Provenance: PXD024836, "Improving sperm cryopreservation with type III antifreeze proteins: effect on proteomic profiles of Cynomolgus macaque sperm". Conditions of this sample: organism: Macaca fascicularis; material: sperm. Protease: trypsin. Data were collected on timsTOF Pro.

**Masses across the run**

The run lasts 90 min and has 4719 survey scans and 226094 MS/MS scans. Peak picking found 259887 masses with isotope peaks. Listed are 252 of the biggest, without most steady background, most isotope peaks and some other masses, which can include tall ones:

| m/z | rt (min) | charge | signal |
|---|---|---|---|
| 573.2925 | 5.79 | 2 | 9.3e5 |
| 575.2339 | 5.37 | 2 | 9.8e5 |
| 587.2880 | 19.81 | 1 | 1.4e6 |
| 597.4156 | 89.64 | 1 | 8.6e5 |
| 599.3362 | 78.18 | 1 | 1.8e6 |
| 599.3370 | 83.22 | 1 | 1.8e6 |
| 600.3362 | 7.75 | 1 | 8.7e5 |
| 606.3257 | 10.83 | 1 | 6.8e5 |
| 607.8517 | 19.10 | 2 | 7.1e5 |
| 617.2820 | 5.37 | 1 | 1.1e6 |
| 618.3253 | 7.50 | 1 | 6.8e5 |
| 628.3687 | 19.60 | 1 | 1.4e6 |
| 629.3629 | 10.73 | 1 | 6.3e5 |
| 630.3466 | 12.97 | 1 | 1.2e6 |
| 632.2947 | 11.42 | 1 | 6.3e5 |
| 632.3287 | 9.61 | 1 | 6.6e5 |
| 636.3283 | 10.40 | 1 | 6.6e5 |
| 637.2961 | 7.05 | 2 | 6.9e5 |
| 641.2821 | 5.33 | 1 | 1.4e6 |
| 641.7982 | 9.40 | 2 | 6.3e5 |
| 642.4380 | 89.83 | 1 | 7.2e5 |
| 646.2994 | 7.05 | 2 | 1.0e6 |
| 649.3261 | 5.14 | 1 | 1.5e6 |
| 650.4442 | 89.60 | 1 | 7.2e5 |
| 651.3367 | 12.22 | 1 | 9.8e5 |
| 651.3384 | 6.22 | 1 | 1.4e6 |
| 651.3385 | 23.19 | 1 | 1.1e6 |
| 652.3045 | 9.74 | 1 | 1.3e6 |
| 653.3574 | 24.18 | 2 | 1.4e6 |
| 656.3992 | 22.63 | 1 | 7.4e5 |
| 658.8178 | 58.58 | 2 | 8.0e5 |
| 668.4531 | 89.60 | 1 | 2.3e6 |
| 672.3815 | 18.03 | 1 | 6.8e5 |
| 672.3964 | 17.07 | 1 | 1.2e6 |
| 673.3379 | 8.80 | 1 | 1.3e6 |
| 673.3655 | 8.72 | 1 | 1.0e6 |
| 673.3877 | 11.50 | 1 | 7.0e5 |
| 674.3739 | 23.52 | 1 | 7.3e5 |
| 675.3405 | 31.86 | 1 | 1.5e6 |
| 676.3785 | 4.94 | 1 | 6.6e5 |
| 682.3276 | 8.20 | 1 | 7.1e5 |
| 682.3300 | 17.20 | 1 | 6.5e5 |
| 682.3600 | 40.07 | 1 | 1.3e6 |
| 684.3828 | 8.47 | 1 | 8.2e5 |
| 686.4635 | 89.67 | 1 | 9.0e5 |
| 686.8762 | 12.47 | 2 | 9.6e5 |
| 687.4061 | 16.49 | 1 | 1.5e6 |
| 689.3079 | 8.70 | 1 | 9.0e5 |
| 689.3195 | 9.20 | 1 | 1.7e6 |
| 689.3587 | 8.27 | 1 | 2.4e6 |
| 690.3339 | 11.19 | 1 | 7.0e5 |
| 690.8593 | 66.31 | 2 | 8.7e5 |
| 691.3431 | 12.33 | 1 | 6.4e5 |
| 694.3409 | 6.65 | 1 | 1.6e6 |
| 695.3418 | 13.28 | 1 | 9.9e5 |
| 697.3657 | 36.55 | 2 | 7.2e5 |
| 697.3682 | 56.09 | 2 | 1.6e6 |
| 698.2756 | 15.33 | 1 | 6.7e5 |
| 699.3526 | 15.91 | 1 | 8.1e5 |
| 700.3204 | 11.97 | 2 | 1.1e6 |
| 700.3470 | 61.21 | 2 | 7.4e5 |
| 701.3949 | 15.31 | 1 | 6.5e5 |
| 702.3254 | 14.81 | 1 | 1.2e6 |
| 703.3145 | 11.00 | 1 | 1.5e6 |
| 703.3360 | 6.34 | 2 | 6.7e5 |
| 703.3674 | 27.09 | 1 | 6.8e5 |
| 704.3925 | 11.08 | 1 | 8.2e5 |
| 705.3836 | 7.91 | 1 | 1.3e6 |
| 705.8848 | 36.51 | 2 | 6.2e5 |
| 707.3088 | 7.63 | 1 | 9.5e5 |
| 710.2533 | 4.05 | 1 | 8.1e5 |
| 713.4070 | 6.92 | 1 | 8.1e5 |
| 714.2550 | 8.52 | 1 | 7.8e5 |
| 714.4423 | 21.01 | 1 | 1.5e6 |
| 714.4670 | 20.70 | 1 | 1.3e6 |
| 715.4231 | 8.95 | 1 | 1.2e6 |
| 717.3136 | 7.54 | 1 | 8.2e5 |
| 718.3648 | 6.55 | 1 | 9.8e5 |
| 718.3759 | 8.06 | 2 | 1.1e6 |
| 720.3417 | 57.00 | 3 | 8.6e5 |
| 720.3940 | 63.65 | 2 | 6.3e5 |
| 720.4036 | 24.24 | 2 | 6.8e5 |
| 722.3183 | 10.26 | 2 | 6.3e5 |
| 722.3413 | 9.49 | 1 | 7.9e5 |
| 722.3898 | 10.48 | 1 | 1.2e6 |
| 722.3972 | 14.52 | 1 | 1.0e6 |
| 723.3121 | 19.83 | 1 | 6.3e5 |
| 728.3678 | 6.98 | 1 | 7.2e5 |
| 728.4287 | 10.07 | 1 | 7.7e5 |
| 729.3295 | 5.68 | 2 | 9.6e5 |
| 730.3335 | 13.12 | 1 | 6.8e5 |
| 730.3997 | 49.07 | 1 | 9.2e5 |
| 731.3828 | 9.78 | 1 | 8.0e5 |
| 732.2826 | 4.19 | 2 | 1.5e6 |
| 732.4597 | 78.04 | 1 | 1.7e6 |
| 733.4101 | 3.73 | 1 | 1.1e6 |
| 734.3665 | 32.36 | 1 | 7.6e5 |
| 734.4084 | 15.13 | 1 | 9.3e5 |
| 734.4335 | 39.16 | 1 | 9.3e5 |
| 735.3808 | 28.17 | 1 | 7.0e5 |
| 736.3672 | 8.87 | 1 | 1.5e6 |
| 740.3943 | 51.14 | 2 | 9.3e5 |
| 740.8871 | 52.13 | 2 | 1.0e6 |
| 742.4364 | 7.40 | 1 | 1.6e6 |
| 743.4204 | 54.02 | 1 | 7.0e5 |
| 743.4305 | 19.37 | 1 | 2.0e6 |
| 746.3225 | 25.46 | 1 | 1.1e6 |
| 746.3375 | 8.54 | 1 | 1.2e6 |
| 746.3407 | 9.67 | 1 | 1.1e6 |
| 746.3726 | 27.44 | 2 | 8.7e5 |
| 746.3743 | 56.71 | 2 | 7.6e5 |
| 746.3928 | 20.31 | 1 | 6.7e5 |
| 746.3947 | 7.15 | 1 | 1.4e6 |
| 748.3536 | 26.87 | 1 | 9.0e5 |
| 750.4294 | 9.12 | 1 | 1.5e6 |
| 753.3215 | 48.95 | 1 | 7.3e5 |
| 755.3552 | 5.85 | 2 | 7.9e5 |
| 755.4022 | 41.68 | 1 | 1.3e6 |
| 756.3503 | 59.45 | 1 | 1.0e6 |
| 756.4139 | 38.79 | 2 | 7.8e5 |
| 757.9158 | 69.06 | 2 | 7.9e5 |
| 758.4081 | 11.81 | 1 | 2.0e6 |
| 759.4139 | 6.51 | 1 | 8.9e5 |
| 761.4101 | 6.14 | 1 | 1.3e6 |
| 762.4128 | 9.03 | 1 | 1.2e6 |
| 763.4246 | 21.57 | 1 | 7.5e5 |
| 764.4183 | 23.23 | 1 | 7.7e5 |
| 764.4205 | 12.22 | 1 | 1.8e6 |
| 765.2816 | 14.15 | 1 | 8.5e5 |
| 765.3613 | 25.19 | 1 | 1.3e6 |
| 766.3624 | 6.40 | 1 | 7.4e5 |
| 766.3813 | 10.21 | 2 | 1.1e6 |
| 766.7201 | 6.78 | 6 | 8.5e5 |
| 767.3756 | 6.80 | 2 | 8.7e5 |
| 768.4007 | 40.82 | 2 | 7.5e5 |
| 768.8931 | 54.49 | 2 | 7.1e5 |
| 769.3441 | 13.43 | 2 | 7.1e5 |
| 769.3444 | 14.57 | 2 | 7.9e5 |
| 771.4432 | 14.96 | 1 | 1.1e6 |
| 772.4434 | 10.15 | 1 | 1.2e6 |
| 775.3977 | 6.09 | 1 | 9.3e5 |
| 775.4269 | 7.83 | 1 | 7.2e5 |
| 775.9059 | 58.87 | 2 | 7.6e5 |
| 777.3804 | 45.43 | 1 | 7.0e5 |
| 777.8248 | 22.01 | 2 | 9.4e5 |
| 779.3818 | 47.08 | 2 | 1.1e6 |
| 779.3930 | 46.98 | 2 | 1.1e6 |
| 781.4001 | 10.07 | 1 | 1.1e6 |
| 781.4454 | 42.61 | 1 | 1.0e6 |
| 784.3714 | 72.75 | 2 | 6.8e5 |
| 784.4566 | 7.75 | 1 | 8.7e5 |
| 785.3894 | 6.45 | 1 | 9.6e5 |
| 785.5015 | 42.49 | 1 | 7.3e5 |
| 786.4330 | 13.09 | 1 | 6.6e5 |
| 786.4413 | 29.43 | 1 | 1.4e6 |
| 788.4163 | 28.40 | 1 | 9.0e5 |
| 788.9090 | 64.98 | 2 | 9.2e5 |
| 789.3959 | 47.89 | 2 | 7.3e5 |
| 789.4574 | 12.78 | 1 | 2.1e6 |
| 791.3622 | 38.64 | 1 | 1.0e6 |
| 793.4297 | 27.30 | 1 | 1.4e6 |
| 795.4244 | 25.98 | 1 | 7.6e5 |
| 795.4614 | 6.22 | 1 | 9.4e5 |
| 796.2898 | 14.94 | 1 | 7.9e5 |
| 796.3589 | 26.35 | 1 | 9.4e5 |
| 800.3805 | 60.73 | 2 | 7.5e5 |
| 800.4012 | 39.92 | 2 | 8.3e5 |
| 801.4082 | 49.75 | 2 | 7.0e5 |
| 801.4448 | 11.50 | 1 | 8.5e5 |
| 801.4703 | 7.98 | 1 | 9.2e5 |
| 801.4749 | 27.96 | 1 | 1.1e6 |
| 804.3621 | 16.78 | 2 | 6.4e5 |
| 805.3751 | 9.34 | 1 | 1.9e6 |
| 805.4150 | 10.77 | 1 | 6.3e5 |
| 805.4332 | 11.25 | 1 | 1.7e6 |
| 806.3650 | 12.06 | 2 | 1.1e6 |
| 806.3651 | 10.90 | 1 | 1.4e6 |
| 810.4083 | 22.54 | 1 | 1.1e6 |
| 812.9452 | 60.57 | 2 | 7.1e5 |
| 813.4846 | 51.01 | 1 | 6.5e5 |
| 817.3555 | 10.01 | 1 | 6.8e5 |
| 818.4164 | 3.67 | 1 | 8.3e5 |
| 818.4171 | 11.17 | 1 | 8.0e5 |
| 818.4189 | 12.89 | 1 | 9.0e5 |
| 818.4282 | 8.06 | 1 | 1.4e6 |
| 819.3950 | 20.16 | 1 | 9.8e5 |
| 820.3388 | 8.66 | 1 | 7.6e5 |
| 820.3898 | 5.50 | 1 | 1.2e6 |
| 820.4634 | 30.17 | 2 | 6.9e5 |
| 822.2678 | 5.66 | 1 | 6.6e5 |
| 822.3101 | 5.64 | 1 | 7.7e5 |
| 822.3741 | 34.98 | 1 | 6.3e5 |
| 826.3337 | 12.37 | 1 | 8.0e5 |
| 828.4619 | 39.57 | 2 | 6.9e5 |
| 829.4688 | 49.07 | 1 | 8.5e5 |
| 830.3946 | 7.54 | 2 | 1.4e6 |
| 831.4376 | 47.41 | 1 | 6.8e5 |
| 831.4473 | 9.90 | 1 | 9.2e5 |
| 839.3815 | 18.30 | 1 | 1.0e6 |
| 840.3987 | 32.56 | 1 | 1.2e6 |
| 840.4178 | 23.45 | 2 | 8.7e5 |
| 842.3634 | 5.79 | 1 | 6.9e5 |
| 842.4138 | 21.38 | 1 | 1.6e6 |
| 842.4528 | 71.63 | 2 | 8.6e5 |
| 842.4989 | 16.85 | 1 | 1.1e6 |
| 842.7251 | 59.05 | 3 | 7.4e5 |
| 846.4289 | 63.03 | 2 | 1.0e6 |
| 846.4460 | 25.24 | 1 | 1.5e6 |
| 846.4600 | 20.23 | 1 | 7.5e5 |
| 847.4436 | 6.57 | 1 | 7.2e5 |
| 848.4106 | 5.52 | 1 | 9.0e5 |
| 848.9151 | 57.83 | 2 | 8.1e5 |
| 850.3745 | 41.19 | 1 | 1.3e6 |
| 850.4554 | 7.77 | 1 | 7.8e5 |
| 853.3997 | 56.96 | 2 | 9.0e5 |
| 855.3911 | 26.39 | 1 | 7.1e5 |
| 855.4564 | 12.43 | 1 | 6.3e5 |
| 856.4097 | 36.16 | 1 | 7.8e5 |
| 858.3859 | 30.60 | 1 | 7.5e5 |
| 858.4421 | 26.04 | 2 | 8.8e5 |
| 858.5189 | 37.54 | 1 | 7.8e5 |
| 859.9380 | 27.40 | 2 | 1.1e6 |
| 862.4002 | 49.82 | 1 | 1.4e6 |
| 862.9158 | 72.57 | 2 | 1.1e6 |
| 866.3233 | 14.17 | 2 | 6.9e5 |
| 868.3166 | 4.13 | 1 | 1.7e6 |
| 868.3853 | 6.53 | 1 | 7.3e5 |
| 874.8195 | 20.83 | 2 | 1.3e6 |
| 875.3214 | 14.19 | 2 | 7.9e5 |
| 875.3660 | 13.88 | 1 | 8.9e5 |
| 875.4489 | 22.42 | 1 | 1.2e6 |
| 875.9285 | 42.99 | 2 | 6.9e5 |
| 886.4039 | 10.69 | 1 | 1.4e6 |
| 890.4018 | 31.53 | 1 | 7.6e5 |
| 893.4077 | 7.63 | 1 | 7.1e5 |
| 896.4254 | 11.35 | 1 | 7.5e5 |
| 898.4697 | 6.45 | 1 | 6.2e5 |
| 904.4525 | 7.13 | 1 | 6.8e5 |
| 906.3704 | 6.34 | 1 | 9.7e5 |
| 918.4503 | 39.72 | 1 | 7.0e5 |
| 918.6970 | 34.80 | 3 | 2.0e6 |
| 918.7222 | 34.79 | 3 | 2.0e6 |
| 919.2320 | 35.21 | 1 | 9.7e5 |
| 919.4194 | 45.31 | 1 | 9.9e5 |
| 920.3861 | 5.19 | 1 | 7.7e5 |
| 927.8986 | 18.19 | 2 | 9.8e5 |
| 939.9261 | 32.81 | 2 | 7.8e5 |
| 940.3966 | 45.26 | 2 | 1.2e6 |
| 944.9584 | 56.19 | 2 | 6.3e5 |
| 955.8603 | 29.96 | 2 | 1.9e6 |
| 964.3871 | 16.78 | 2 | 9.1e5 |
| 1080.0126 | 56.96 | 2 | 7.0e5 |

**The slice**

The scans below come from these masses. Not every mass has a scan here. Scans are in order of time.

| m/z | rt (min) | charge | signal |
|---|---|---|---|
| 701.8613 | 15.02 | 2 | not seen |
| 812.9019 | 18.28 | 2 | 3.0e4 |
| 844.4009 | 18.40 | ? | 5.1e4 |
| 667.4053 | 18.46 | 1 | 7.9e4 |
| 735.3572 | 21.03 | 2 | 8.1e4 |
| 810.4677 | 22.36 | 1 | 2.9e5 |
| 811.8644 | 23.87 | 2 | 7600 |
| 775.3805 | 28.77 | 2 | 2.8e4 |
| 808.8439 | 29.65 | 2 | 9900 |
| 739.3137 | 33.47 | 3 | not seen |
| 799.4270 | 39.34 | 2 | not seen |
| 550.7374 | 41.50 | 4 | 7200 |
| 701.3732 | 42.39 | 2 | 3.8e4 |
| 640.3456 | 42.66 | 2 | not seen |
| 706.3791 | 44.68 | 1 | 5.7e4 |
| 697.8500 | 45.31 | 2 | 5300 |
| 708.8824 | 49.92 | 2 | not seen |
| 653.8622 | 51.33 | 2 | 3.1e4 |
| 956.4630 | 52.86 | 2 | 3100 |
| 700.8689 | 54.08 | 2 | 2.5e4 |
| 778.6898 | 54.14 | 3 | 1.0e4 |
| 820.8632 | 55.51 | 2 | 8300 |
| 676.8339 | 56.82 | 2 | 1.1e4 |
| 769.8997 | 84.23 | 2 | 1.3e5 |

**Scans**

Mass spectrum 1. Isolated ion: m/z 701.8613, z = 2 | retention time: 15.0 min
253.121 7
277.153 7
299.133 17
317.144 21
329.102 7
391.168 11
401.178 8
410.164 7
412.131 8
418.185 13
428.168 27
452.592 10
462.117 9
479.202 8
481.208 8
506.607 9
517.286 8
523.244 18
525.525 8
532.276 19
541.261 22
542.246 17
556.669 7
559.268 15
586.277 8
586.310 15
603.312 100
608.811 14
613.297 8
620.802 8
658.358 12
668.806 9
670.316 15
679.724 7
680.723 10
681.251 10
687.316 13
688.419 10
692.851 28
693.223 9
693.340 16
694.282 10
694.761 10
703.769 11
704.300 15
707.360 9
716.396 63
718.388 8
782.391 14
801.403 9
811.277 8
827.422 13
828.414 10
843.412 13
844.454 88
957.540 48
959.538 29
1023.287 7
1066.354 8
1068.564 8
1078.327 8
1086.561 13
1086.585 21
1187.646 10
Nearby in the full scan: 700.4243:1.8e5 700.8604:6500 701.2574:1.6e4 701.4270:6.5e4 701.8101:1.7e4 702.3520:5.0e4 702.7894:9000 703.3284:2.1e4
ID: TNTELQIAQTQR
Estimated confidence: very strong, 99%
Assignments: 532.276 [y_4]; 603.312 [y_5 +A]; 716.396 [y_6 +I]; 844.454 [y_7 +Q]; 957.540 [y_8 +L]; 1086.585 [y_9 +E]; 1187.646 [y_10 +T]; 317.144 [b_3 +TNT]; 559.268 [b_5 +EL]; 687.316 [b_6 +Q]; 827.422 [y_7-NH3]; 1068.564 [y_9-H2O]; 299.133 [b_3-H2O]; 428.168 [b_4-H2O]; 541.261 [b_5-H2O]; 542.246 [b_5-NH3]; 670.316 [b_6-NH3]; 782.391 [b_7-H2O]; 692.851 [p-H2O²⁺]; 693.340 [p-NH3²⁺]

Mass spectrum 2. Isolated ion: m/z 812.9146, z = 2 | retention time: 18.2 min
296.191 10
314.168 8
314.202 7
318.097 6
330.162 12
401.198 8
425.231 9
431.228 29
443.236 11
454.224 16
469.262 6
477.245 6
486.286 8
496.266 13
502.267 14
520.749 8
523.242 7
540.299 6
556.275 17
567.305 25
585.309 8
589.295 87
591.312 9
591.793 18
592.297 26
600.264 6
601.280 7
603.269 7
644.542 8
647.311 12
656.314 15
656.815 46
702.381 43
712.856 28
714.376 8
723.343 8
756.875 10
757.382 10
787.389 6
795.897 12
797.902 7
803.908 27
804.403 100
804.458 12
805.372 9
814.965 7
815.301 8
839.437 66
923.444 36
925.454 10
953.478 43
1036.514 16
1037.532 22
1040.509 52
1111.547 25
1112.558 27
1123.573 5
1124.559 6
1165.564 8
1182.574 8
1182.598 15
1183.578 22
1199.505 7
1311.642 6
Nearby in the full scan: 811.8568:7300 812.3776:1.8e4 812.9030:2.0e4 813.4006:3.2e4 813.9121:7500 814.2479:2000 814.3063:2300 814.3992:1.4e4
ID: LSIEAASNHISAGAQR
Estimated confidence: very strong, 99%
Assignments: 431.228 [y_4]; 502.267 [y_5 +A]; 589.295 [y_6 +S]; 702.381 [y_7 +I]; 839.437 [y_8 +H]; 953.478 [y_9 +N]; 477.245 [y_9²⁺]; 1040.509 [y_10 +S]; 1111.547 [y_11 +A]; 556.275 [y_11²⁺]; 1182.574 [y_12 +A]; 591.793 [y_12²⁺]; 656.314 [y_13²⁺ +E]; 712.856 [y_14²⁺ +I]; 314.202 [b_3 +LSI]; 585.309 [b_6 +EAA]; 923.444 [b_9 +SNH]; 1123.573 [b_11 +IS]; 1165.564 [y_12-NH3]; 647.311 [y_13-H2O²⁺]; 296.191 [b_3-H2O]; 425.231 [b_4-H2O]; 496.266 [b_5-H2O]; 567.305 [b_6-H2O]; 803.908 [p-H2O²⁺]; 804.403 [p-NH3²⁺]; 314.168 [internal IEA]; 330.162 [internal SIE]; 401.198 [internal SIEA]; 592.297 [y_12²⁺ iso1]; 1112.558 [y_11 iso1]

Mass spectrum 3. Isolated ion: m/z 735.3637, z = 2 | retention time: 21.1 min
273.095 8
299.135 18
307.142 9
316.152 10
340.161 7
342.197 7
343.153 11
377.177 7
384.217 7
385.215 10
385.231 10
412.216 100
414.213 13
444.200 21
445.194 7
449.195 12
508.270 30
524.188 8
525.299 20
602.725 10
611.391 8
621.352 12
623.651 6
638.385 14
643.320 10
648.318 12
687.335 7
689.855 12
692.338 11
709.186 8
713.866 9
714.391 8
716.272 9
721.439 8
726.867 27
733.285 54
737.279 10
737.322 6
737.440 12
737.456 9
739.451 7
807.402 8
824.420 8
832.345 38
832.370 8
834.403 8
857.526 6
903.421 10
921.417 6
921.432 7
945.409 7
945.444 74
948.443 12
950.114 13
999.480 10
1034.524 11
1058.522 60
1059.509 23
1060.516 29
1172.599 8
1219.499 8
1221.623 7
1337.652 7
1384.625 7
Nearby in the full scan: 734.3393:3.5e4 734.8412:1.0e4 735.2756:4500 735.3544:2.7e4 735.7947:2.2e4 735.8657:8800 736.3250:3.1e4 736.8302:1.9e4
ID: PSNIILVSSDHC[Carbamidomethyl]K
Estimated confidence: very strong, 99%
Assignments: 307.142 [y_2 +C[Carbamidomethyl]K]; 444.200 [y_3 +H]; 733.285 [y_6 +SSD]; 832.370 [y_7 +V]; 945.444 [y_8 +L]; 1058.522 [y_9 +I]; 643.320 [y_11²⁺ +NI]; 299.135 [b_3 +PSN]; 412.216 [b_4 +I]; 525.299 [b_5 +I]; 638.385 [b_6 +L]; 737.456 [b_7 +V]; 716.272 [y_6-NH3]; 508.270 [b_5-NH3]; 621.352 [b_6-NH3]; 726.867 [p-NH3²⁺]

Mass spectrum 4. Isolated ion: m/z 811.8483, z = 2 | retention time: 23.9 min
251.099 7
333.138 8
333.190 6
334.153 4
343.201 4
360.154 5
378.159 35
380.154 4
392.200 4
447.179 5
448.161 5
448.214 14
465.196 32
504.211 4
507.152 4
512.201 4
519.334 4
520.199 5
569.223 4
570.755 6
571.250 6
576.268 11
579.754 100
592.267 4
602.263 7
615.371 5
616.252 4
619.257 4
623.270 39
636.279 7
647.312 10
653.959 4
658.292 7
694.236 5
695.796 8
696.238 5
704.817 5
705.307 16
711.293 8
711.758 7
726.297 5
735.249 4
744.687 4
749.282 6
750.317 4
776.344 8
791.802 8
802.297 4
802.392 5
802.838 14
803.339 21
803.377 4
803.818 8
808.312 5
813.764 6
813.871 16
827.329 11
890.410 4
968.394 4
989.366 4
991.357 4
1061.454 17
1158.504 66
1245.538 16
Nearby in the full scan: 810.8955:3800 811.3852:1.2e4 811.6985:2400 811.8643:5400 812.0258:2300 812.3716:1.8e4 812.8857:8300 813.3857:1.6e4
ID: DVYSPGDNQAQDWK
Estimated confidence: very strong, 99%
Assignments: 333.190 [y_2 +WK]; 448.214 [y_3 +D]; 576.268 [y_4 +Q]; 647.312 [y_5 +A]; 1061.454 [y_9]; 1158.504 [y_10 +P]; 579.754 [y_10²⁺]; 1245.538 [y_11 +S]; 623.270 [y_11²⁺]; 704.817 [y_12²⁺ +Y]; 378.159 [b_3 +DVY]; 465.196 [b_4 +S]; 619.257 [b_6 +PG]; 570.755 [y_10-H2O²⁺]; 571.250 [y_10-NH3²⁺]; 695.796 [y_12-H2O²⁺]; 360.154 [b_3-H2O]; 447.179 [b_4-H2O]; 802.838 [p-H2O²⁺]; 803.339 [p-NH3²⁺]; 251.099 [internal YS]; 512.201 [internal PGDNQ]

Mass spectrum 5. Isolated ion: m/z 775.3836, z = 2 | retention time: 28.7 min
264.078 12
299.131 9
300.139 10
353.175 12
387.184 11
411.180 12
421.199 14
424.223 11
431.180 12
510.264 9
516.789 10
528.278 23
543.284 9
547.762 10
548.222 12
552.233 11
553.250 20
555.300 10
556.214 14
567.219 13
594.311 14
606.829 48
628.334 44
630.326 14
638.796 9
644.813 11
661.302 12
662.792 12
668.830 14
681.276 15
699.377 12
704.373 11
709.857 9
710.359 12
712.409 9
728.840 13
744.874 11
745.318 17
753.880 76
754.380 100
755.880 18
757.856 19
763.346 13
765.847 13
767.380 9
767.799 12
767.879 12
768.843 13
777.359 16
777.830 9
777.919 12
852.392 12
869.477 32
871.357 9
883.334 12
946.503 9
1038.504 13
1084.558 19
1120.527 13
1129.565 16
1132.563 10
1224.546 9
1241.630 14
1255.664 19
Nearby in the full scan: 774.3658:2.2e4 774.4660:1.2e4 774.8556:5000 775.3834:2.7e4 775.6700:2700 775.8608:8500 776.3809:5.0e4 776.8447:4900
ID: MYKEEGLK[Carbamyl]AFYK
Estimated confidence: very weak, 35%
Assignments: 528.278 [y_4]; 699.377 [y_5 +K[Carbamyl]]; 869.477 [y_7 +GL]; 1255.664 [y_10 +KEE]; 628.334 [y_10²⁺]; 709.857 [y_11²⁺ +Y]; 681.276 [b_5]; 510.264 [y_4-H2O]; 710.359 [y_11²⁺ iso1]

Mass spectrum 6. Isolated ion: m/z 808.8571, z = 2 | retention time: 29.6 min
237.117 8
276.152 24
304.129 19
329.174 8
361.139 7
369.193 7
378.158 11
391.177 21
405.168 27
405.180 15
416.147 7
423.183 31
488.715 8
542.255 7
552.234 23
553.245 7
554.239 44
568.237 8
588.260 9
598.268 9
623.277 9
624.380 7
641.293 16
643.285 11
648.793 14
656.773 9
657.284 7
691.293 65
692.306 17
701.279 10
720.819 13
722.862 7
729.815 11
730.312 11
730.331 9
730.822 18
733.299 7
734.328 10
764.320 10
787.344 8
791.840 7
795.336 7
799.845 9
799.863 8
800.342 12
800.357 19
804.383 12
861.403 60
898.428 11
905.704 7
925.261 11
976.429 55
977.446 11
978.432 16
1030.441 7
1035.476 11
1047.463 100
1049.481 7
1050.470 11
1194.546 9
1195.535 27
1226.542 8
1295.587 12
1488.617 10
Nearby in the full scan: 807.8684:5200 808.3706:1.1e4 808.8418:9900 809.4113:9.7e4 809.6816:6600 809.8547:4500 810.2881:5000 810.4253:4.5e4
ID: GTYTFADGLHYDEK
Estimated confidence: very strong, 99%
Assignments: 276.152 [y_2 +EK]; 391.177 [y_3 +D]; 554.239 [y_4 +Y]; 691.293 [y_5 +H]; 804.383 [y_6 +L]; 861.403 [y_7 +G]; 976.429 [y_8 +D]; 488.715 [y_8²⁺]; 1047.463 [y_9 +A]; 1194.546 [y_10 +F]; 1295.587 [y_11 +T]; 729.815 [y_12²⁺ +Y]; 423.183 [b_4]; 641.293 [b_6 +FA]; 1226.542 [b_11]; 787.344 [y_6-NH3]; 1030.441 [y_9-NH3]; 720.819 [y_12-H2O²⁺]; 304.129 [b_3-H2O]; 405.180 [b_4-H2O]; 552.234 [b_5-H2O]; 623.277 [b_6-H2O]; 795.336 [b_8-H2O]; 799.863 [p-H2O²⁺]; 800.357 [p-NH3²⁺]; 730.312 [y_12²⁺ iso1]

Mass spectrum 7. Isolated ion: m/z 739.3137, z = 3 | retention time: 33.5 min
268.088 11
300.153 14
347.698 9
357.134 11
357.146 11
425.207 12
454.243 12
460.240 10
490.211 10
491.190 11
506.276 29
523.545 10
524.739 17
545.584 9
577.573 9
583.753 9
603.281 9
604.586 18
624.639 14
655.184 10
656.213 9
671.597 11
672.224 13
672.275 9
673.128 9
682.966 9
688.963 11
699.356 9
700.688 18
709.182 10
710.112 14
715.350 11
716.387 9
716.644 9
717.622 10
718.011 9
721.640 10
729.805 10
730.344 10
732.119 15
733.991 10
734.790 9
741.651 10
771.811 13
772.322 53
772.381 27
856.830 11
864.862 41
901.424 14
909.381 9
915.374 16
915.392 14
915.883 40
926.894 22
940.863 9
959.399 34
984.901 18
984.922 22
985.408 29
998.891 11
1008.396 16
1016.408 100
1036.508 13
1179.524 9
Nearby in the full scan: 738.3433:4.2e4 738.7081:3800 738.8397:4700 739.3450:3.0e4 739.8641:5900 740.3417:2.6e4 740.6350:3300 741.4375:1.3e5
ID: ALDSTWSM[Oxidation]MEFEHEPHPR
Estimated confidence: weak, 45%
Other contenders: ALDSTWSMM[Oxidation]EFEHEPHPR, weak, 45%
These differ only in where the modification sits.
Assignments, assuming the first: 506.276 [y_4]; 772.381 [y_6 +HE]; 901.424 [y_7 +E]; 524.739 [y_8²⁺ +F]; 771.811 [y_12²⁺]; 864.862 [y_13²⁺ +W]; 915.392 [y_14²⁺ +T]; 1016.408 [y_16²⁺ +DS]; 300.153 [b_3 +ALD]

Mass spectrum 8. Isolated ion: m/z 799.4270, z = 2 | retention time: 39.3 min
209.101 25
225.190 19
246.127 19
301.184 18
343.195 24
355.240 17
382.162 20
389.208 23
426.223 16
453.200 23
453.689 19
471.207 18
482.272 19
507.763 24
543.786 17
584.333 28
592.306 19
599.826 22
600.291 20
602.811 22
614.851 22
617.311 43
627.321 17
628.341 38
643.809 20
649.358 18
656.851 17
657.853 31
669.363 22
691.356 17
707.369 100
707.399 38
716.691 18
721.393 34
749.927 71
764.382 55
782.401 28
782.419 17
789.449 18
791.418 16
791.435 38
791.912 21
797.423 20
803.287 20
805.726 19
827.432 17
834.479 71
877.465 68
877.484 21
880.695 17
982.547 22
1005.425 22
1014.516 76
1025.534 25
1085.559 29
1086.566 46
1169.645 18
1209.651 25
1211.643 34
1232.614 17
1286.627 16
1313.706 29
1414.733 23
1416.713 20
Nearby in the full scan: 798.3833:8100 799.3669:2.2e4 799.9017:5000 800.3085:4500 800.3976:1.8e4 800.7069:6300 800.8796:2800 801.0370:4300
ID: ALTGGIAHLFK[Succinyl]QNK
Estimated confidence: weak, 45%
Other contenders: ALTGGIAHLFKQNK[Succinyl], weak, 40%
These differ only in where the modification sits.
Assignments, assuming the first: 389.208 [y_3 +QNK]; 617.311 [y_4 +K[Succinyl]]; 764.382 [y_5 +F]; 877.484 [y_6 +L]; 1014.516 [y_7 +H]; 507.763 [y_7²⁺]; 1085.559 [y_8 +A]; 599.826 [y_9²⁺ +I]; 628.341 [y_10²⁺ +G]; 656.851 [y_11²⁺ +G]; 707.369 [y_12²⁺ +T]; 343.195 [b_4]; 584.333 [b_7 +GIA]; 721.393 [b_8 +H]; 834.479 [b_9 +L]; 1209.651 [b_11 +FK[Succinyl]]; 669.363 [b_12²⁺ +Q]; 600.291 [y_4-NH3]; 482.272 [b_10-H2O²⁺]

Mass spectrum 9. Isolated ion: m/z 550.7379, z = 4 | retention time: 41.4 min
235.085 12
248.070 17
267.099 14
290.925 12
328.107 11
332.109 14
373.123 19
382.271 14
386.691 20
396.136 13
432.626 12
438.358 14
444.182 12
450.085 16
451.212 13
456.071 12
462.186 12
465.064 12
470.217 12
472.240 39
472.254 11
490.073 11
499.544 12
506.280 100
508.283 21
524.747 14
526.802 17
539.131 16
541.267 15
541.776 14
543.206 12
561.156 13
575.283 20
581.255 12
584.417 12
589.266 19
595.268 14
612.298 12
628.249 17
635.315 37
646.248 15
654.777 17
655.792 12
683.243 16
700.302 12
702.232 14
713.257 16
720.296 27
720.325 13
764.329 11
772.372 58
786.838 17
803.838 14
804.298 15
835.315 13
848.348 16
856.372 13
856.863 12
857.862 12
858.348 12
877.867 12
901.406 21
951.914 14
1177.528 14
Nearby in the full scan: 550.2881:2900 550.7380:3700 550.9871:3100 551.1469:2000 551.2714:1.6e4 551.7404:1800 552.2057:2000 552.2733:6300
ID: ALDSTWSMMEFEHEPHPR
Estimated confidence: strong, 90%
Assignments: 506.280 [y_4]; 635.315 [y_5 +E]; 772.372 [y_6 +H]; 386.691 [y_6²⁺]; 901.406 [y_7 +E]; 451.212 [y_7²⁺]; 524.747 [y_8²⁺ +F]; 1177.528 [y_9 +E]; 589.266 [y_9²⁺]; 654.777 [y_10²⁺ +M]; 720.296 [y_11²⁺ +M]; 856.863 [y_13²⁺ +WS]; 848.348 [y_13-NH3²⁺]; 470.217 [b_5-H2O]

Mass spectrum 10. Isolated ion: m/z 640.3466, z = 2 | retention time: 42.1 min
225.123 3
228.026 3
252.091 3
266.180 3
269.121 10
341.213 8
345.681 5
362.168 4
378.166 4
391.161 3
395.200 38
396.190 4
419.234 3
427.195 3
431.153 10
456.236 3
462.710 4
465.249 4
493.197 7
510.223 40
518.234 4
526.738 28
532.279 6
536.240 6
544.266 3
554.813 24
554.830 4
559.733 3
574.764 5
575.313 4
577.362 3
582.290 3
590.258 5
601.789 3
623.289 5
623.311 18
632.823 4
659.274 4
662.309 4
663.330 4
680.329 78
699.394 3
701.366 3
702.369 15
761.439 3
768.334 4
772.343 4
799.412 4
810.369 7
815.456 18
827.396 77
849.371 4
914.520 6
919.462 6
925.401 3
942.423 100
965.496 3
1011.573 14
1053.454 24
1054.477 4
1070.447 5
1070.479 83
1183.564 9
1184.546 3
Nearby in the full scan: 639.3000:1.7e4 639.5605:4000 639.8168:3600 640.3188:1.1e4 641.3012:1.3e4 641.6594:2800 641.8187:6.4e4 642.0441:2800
ID: NGPPVLLEDGLR
Estimated confidence: strong, 90%
Assignments: 702.369 [y_6]; 815.456 [y_7 +L]; 914.520 [y_8 +V]; 1011.573 [y_9 +P]; 554.813 [y_10²⁺ +P]; 269.121 [b_3 +NGP]; 465.249 [b_5 +PV]; 252.091 [b_3-NH3]

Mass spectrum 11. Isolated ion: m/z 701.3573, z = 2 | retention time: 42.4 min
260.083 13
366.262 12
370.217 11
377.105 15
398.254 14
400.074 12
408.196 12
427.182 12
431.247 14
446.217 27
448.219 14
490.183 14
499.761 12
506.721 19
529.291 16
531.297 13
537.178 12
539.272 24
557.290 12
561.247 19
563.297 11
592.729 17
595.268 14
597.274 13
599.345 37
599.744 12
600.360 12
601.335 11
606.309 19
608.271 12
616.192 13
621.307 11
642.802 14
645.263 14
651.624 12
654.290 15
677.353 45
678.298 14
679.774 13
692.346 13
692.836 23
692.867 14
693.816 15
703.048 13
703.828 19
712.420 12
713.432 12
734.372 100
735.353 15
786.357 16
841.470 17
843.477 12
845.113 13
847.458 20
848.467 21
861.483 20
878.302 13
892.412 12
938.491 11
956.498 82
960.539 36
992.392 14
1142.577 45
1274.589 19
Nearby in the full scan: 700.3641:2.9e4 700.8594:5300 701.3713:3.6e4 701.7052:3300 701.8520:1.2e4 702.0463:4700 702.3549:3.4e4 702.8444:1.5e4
ID: KMWDELPEVVR
Estimated confidence: strong, 90%
Assignments: 599.345 [y_5]; 841.470 [y_7 +EL]; 956.498 [y_8 +D]; 1142.577 [y_9 +W]; 446.217 [b_3 +KMW]; 561.247 [b_4 +D]; 938.491 [y_8-H2O]; 506.721 [b_8-NH3²⁺]; 692.346 [p-H2O²⁺]

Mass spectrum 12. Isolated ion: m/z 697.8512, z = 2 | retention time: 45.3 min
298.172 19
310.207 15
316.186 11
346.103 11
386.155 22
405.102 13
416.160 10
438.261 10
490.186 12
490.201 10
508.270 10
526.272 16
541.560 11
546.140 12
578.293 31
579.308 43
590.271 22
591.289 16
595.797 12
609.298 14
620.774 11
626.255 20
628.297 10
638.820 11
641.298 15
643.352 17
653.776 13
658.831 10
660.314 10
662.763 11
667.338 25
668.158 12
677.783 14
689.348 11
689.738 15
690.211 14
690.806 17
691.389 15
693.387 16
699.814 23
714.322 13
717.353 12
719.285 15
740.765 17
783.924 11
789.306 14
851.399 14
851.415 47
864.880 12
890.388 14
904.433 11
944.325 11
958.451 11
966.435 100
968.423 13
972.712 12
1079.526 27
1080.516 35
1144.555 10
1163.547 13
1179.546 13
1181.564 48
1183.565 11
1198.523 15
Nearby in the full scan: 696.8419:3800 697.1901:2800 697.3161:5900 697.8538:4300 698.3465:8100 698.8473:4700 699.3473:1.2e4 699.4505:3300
ID: TLTIDC[Carbamidomethyl]LQFQR
Estimated confidence: very strong, 99%
Assignments: 578.293 [y_4]; 691.389 [y_5 +L]; 851.415 [y_6 +C[Carbamidomethyl]]; 966.435 [y_7 +D]; 1079.526 [y_8 +I]; 316.186 [b_3 +TLT]; 1163.547 [y_9-NH3]; 638.820 [y_10-NH3²⁺]; 298.172 [b_3-H2O]; 689.348 [p-NH3²⁺]

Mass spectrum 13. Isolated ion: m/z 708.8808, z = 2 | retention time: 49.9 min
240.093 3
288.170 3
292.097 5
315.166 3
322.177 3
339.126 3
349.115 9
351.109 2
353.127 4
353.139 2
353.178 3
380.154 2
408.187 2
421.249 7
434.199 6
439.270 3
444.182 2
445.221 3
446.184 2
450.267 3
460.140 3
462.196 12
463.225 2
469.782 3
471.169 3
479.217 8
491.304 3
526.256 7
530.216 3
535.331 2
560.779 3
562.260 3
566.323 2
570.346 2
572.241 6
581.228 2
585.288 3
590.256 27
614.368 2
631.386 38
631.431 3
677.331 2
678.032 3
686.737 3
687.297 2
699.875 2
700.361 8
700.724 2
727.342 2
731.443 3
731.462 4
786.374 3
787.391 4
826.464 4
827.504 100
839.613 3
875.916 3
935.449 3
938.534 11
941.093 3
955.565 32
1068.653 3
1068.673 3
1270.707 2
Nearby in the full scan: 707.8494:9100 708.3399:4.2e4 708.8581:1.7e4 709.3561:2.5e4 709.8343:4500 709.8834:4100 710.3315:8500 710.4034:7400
ID: M[Oxidation]SGGLQPVPIVFR
Estimated confidence: very strong, 99%
Assignments: 421.249 [y_3 +VFR]; 631.386 [y_5 +PI]; 827.504 [y_7 +PV]; 955.565 [y_8 +Q]; 1068.653 [y_9 +L]; 292.097 [b_3 +M[Oxidation]SG]; 349.115 [b_4 +G]; 462.196 [b_5 +L]; 590.256 [b_6 +Q]; 687.297 [b_7 +P]; 786.374 [b_8 +V]; 614.368 [y_5-NH3]; 938.534 [y_8-NH3]; 444.182 [b_5-H2O]; 526.256 [b_6-CH4SO]; 572.241 [b_6-H2O]; 562.260 [a_6]; 699.875 [p-H2O²⁺]; 700.361 [p-NH3²⁺]; 315.166 [internal SGGL]

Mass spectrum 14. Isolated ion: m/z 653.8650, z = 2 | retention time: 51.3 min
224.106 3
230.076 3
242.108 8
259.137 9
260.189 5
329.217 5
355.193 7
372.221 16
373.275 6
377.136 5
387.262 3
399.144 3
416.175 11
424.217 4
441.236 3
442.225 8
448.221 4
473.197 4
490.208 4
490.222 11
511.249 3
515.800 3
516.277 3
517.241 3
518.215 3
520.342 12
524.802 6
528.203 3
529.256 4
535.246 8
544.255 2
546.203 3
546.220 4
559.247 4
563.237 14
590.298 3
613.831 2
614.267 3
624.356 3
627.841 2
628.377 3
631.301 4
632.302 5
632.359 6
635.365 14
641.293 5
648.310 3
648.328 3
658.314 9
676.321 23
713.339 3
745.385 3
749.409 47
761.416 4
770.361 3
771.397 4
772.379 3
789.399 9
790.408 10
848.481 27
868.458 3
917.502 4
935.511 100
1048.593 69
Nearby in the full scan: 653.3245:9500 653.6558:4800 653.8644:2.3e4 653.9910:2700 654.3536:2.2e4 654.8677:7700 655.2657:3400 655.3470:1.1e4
ID: SK[Carbamyl]ISVNDFIIK
Estimated confidence: strong, 90%
Assignments: 260.189 [y_2 +IK]; 373.275 [y_3 +I]; 520.342 [y_4 +F]; 635.365 [y_5 +D]; 749.409 [y_6 +N]; 848.481 [y_7 +V]; 935.511 [y_8 +S]; 1048.593 [y_9 +I]; 524.802 [y_9²⁺]; 259.137 [b_2 +SK[Carbamyl]]; 372.221 [b_3 +I]; 917.502 [y_8-H2O]; 515.800 [y_9-H2O²⁺]; 516.277 [y_9-NH3²⁺]; 242.108 [b_2-NH3]; 355.193 [b_3-NH3]; 441.236 [b_4-H2O]; 442.225 [b_4-NH3]; 770.361 [b_7-NH3]; 230.076 [internal ND]; 416.175 [internal SVND]; 490.222 [internal NDFI]

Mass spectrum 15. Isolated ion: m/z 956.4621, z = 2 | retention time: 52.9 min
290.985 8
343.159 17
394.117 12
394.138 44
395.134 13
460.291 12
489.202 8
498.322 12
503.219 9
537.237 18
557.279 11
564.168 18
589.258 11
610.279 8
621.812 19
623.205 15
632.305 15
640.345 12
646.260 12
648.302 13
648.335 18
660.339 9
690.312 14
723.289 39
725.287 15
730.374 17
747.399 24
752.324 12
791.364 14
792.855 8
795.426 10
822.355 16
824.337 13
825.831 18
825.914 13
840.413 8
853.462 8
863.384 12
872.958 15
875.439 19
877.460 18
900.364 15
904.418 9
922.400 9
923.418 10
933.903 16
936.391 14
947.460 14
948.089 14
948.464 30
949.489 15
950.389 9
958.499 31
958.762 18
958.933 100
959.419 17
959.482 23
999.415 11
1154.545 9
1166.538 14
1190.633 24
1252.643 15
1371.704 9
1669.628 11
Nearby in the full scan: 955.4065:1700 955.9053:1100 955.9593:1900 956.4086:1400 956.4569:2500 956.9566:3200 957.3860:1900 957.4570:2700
ID: VKEYQVETIVDTLC[Carbamidomethyl]TN
Estimated confidence: strong, 85%
Assignments: 394.138 [y_3 +C[Carbamidomethyl]TN]; 723.289 [y_6 +DTL]; 822.355 [y_7 +V]; 648.335 [b_5]; 747.399 [b_6 +V]; 489.202 [y_4-H2O]; 730.374 [b_6-NH3]; 959.482 [b_8-H2O]; 947.460 [p-H2O²⁺]

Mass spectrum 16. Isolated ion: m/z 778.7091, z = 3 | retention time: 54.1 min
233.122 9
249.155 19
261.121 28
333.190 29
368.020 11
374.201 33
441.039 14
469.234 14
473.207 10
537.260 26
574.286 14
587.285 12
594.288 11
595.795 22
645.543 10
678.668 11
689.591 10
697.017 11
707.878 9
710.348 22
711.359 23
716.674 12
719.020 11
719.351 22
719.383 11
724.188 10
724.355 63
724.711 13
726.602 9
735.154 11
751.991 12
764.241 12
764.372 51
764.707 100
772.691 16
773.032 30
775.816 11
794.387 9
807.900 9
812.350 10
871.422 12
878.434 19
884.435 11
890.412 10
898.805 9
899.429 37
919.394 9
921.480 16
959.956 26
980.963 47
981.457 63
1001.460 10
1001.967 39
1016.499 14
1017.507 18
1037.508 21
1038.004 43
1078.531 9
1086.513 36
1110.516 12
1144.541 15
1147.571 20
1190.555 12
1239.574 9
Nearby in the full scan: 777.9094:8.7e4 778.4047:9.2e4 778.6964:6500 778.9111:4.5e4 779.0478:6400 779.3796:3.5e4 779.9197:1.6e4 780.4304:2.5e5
ID: none found

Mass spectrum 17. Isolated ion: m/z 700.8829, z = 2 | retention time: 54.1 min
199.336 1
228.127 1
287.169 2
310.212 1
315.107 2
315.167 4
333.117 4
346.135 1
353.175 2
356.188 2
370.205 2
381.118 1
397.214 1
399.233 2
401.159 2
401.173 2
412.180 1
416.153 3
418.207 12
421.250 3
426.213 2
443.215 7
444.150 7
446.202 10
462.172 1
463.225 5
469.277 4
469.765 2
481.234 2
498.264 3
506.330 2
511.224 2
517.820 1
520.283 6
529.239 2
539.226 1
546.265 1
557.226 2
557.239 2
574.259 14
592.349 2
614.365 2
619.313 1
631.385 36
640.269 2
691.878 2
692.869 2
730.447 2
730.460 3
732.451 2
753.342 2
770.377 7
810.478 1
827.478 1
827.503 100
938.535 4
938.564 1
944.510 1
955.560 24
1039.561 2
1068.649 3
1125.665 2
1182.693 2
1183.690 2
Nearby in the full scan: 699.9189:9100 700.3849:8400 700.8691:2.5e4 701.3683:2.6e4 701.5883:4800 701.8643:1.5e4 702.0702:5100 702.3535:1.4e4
Against scan 13, this peptide measures about 16.00 Da lighter. The peaks in common include that scan's y_3, y_5, y_7, y_8 and y_9. Shifted by that mass: scan 13's b_4 to 333.117, b_5 to 446.202, b_6 to 574.259, b_8 to 770.377.
ID: MSGGLQPVPIVFR
Estimated confidence: very strong, 99%
Assignments: 421.250 [y_3 +VFR]; 631.385 [y_5 +PI]; 730.460 [y_6 +V]; 827.503 [y_7 +P]; 955.560 [y_8 +Q]; 1068.649 [y_9 +L]; 1125.665 [y_10 +G]; 1182.693 [y_11 +G]; 333.117 [b_4]; 446.202 [b_5 +L]; 574.259 [b_6 +Q]; 770.377 [b_8 +PV]; 614.365 [y_5-NH3]; 810.478 [y_7-NH3]; 938.535 [y_8-NH3]; 469.765 [y_8-NH3²⁺]; 315.107 [b_4-H2O]; 557.239 [b_6-NH3]; 753.342 [b_8-NH3]; 418.207 [a_5]; 546.265 [a_6]; 691.878 [p-H2O²⁺]; 356.188 [internal GGLQ]; 506.330 [internal PVPIV]; 1183.690 [y_11 iso1]

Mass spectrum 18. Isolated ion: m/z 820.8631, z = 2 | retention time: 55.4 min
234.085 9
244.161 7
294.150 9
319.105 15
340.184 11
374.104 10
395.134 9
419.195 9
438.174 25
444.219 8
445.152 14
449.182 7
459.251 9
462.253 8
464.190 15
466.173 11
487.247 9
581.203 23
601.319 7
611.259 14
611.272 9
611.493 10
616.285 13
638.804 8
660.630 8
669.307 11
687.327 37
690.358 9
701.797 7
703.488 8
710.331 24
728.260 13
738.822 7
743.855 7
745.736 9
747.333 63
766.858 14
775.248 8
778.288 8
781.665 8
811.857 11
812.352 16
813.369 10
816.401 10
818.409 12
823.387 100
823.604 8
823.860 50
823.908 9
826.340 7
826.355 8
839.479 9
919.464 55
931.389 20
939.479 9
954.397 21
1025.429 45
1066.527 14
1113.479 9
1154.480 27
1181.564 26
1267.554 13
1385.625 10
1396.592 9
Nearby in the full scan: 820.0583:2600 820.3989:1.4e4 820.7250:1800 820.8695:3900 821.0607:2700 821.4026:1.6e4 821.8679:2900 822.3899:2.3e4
ID: FPELEAEDVFDSDK
Estimated confidence: very strong, 99%
Assignments: 464.190 [y_4]; 611.272 [y_5 +F]; 710.331 [y_6 +V]; 954.397 [y_8 +ED]; 1025.429 [y_9 +A]; 1154.480 [y_10 +E]; 1267.554 [y_11 +L]; 1396.592 [y_12 +E]; 747.333 [y_13²⁺ +P]; 487.247 [b_4]; 616.285 [b_5 +E]; 687.327 [b_6 +A]; 931.389 [b_8 +ED]; 738.822 [y_13-NH3²⁺]; 669.307 [b_6-H2O]; 459.251 [a_4]; 811.857 [p-H2O²⁺]; 812.352 [p-NH3²⁺]; 340.184 [internal PEL]; 445.152 [internal EAED]

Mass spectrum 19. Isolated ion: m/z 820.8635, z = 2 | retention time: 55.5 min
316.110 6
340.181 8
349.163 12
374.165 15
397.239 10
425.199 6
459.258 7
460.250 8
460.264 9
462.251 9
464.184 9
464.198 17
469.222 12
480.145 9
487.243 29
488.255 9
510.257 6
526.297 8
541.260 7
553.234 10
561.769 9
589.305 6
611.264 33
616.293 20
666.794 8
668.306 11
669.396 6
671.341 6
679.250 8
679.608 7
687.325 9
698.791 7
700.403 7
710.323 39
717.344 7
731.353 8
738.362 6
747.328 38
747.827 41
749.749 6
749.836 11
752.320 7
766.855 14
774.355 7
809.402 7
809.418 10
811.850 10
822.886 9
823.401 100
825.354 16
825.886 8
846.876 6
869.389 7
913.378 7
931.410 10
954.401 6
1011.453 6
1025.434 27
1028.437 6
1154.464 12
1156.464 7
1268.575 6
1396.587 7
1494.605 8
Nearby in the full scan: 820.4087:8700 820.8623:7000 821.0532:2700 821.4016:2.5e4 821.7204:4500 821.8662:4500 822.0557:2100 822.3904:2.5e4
The same precursor as scan 18 and at about the same time. Recurring here: that scan's y_4, y_5, y_6, y_8, y_9, y_10, y_12 and y_13²⁺.
ID: FPELEAEDVFDSDK
Estimated confidence: very strong, 99%
Assignments: 349.163 [y_3 +SDK]; 464.198 [y_4 +D]; 611.264 [y_5 +F]; 710.323 [y_6 +V]; 825.354 [y_7 +D]; 954.401 [y_8 +E]; 1025.434 [y_9 +A]; 1154.464 [y_10 +E]; 1396.587 [y_12 +EL]; 698.791 [y_12²⁺]; 747.328 [y_13²⁺ +P]; 374.165 [b_3 +FPE]; 487.243 [b_4 +L]; 616.293 [b_5 +E]; 687.325 [b_6 +A]; 931.410 [b_8 +ED]; 1494.605 [b_13]; 913.378 [b_8-H2O]; 459.258 [a_4]; 811.850 [p-H2O²⁺]; 316.110 [internal AED]; 340.181 [internal PEL]; 469.222 [internal PELE]; 747.827 [y_13²⁺ iso1]

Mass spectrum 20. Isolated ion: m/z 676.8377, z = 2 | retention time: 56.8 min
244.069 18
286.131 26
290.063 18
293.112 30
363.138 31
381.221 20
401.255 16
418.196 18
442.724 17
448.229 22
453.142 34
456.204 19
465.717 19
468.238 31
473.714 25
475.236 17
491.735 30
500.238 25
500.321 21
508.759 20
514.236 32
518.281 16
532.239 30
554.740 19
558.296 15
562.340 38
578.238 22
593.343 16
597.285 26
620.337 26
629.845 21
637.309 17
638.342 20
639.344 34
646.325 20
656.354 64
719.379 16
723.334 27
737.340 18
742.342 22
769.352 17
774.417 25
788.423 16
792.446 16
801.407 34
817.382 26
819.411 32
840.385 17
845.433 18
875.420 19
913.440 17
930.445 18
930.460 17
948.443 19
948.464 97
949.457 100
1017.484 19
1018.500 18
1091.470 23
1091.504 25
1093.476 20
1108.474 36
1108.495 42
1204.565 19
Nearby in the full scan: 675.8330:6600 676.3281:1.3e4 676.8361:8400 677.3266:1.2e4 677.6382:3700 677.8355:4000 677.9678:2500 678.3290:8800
ID: EKLDGLYEC[Carbamidomethyl]IL
Estimated confidence: moderate, 65%
Assignments: 656.354 [b_6]; 819.411 [b_7 +Y]; 948.464 [b_8 +E]; 1108.495 [b_9 +C[Carbamidomethyl]]; 468.238 [b_4-H2O]; 638.342 [b_6-H2O]; 639.344 [b_6-NH3]; 801.407 [b_7-H2O]; 930.460 [b_8-H2O]; 1091.470 [b_9-NH3]; 1204.565 [b_10-NH3]; 453.142 [internal YEC[Carbamidomethyl]]

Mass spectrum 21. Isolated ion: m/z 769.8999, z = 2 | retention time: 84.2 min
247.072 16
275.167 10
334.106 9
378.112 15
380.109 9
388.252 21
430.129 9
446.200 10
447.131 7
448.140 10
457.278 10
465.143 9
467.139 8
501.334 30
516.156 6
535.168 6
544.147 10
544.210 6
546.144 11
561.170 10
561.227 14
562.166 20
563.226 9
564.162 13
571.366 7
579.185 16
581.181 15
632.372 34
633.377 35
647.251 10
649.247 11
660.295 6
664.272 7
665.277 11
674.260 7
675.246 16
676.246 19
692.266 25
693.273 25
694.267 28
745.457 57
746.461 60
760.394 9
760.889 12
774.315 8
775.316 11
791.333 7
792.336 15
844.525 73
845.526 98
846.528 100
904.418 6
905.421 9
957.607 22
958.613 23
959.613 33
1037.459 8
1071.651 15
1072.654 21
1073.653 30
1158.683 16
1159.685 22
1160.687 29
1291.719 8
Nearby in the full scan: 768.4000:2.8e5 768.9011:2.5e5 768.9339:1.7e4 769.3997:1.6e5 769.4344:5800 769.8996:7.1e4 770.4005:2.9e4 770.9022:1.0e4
ID: no confident match

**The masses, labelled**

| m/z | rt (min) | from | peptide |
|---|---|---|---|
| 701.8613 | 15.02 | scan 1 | TNTELQIAQTQR |
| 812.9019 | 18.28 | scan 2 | LSIEAASNHISAGAQR |
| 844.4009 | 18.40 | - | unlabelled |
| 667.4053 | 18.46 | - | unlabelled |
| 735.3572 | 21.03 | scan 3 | PSNIILVSSDHC[Carbamidomethyl]K |
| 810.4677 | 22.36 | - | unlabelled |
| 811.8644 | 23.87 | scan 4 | DVYSPGDNQAQDWK |
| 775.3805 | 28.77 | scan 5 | MYKEEGLK[Carbamyl]AFYK (only a guess) |
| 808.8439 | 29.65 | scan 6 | GTYTFADGLHYDEK |
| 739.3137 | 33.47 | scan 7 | ALDSTWSM[Oxidation]MEFEHEPHPR (site uncertain) |
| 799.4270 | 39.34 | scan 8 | ALTGGIAHLFK[Succinyl]QNK (site uncertain) |
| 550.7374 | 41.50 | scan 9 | ALDSTWSMMEFEHEPHPR |
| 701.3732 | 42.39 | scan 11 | KMWDELPEVVR |
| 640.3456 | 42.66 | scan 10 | NGPPVLLEDGLR |
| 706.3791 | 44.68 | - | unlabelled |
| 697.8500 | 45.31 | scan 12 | TLTIDC[Carbamidomethyl]LQFQR |
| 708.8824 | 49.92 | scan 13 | M[Oxidation]SGGLQPVPIVFR |
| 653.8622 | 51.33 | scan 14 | SK[Carbamyl]ISVNDFIIK |
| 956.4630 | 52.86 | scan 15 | VKEYQVETIVDTLC[Carbamidomethyl]TN |
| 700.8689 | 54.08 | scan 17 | MSGGLQPVPIVFR |
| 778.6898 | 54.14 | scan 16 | unlabelled |
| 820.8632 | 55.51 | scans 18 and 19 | FPELEAEDVFDSDK |
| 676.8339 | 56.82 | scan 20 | EKLDGLYEC[Carbamidomethyl]IL (uncertain) |
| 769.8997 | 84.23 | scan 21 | unlabelled |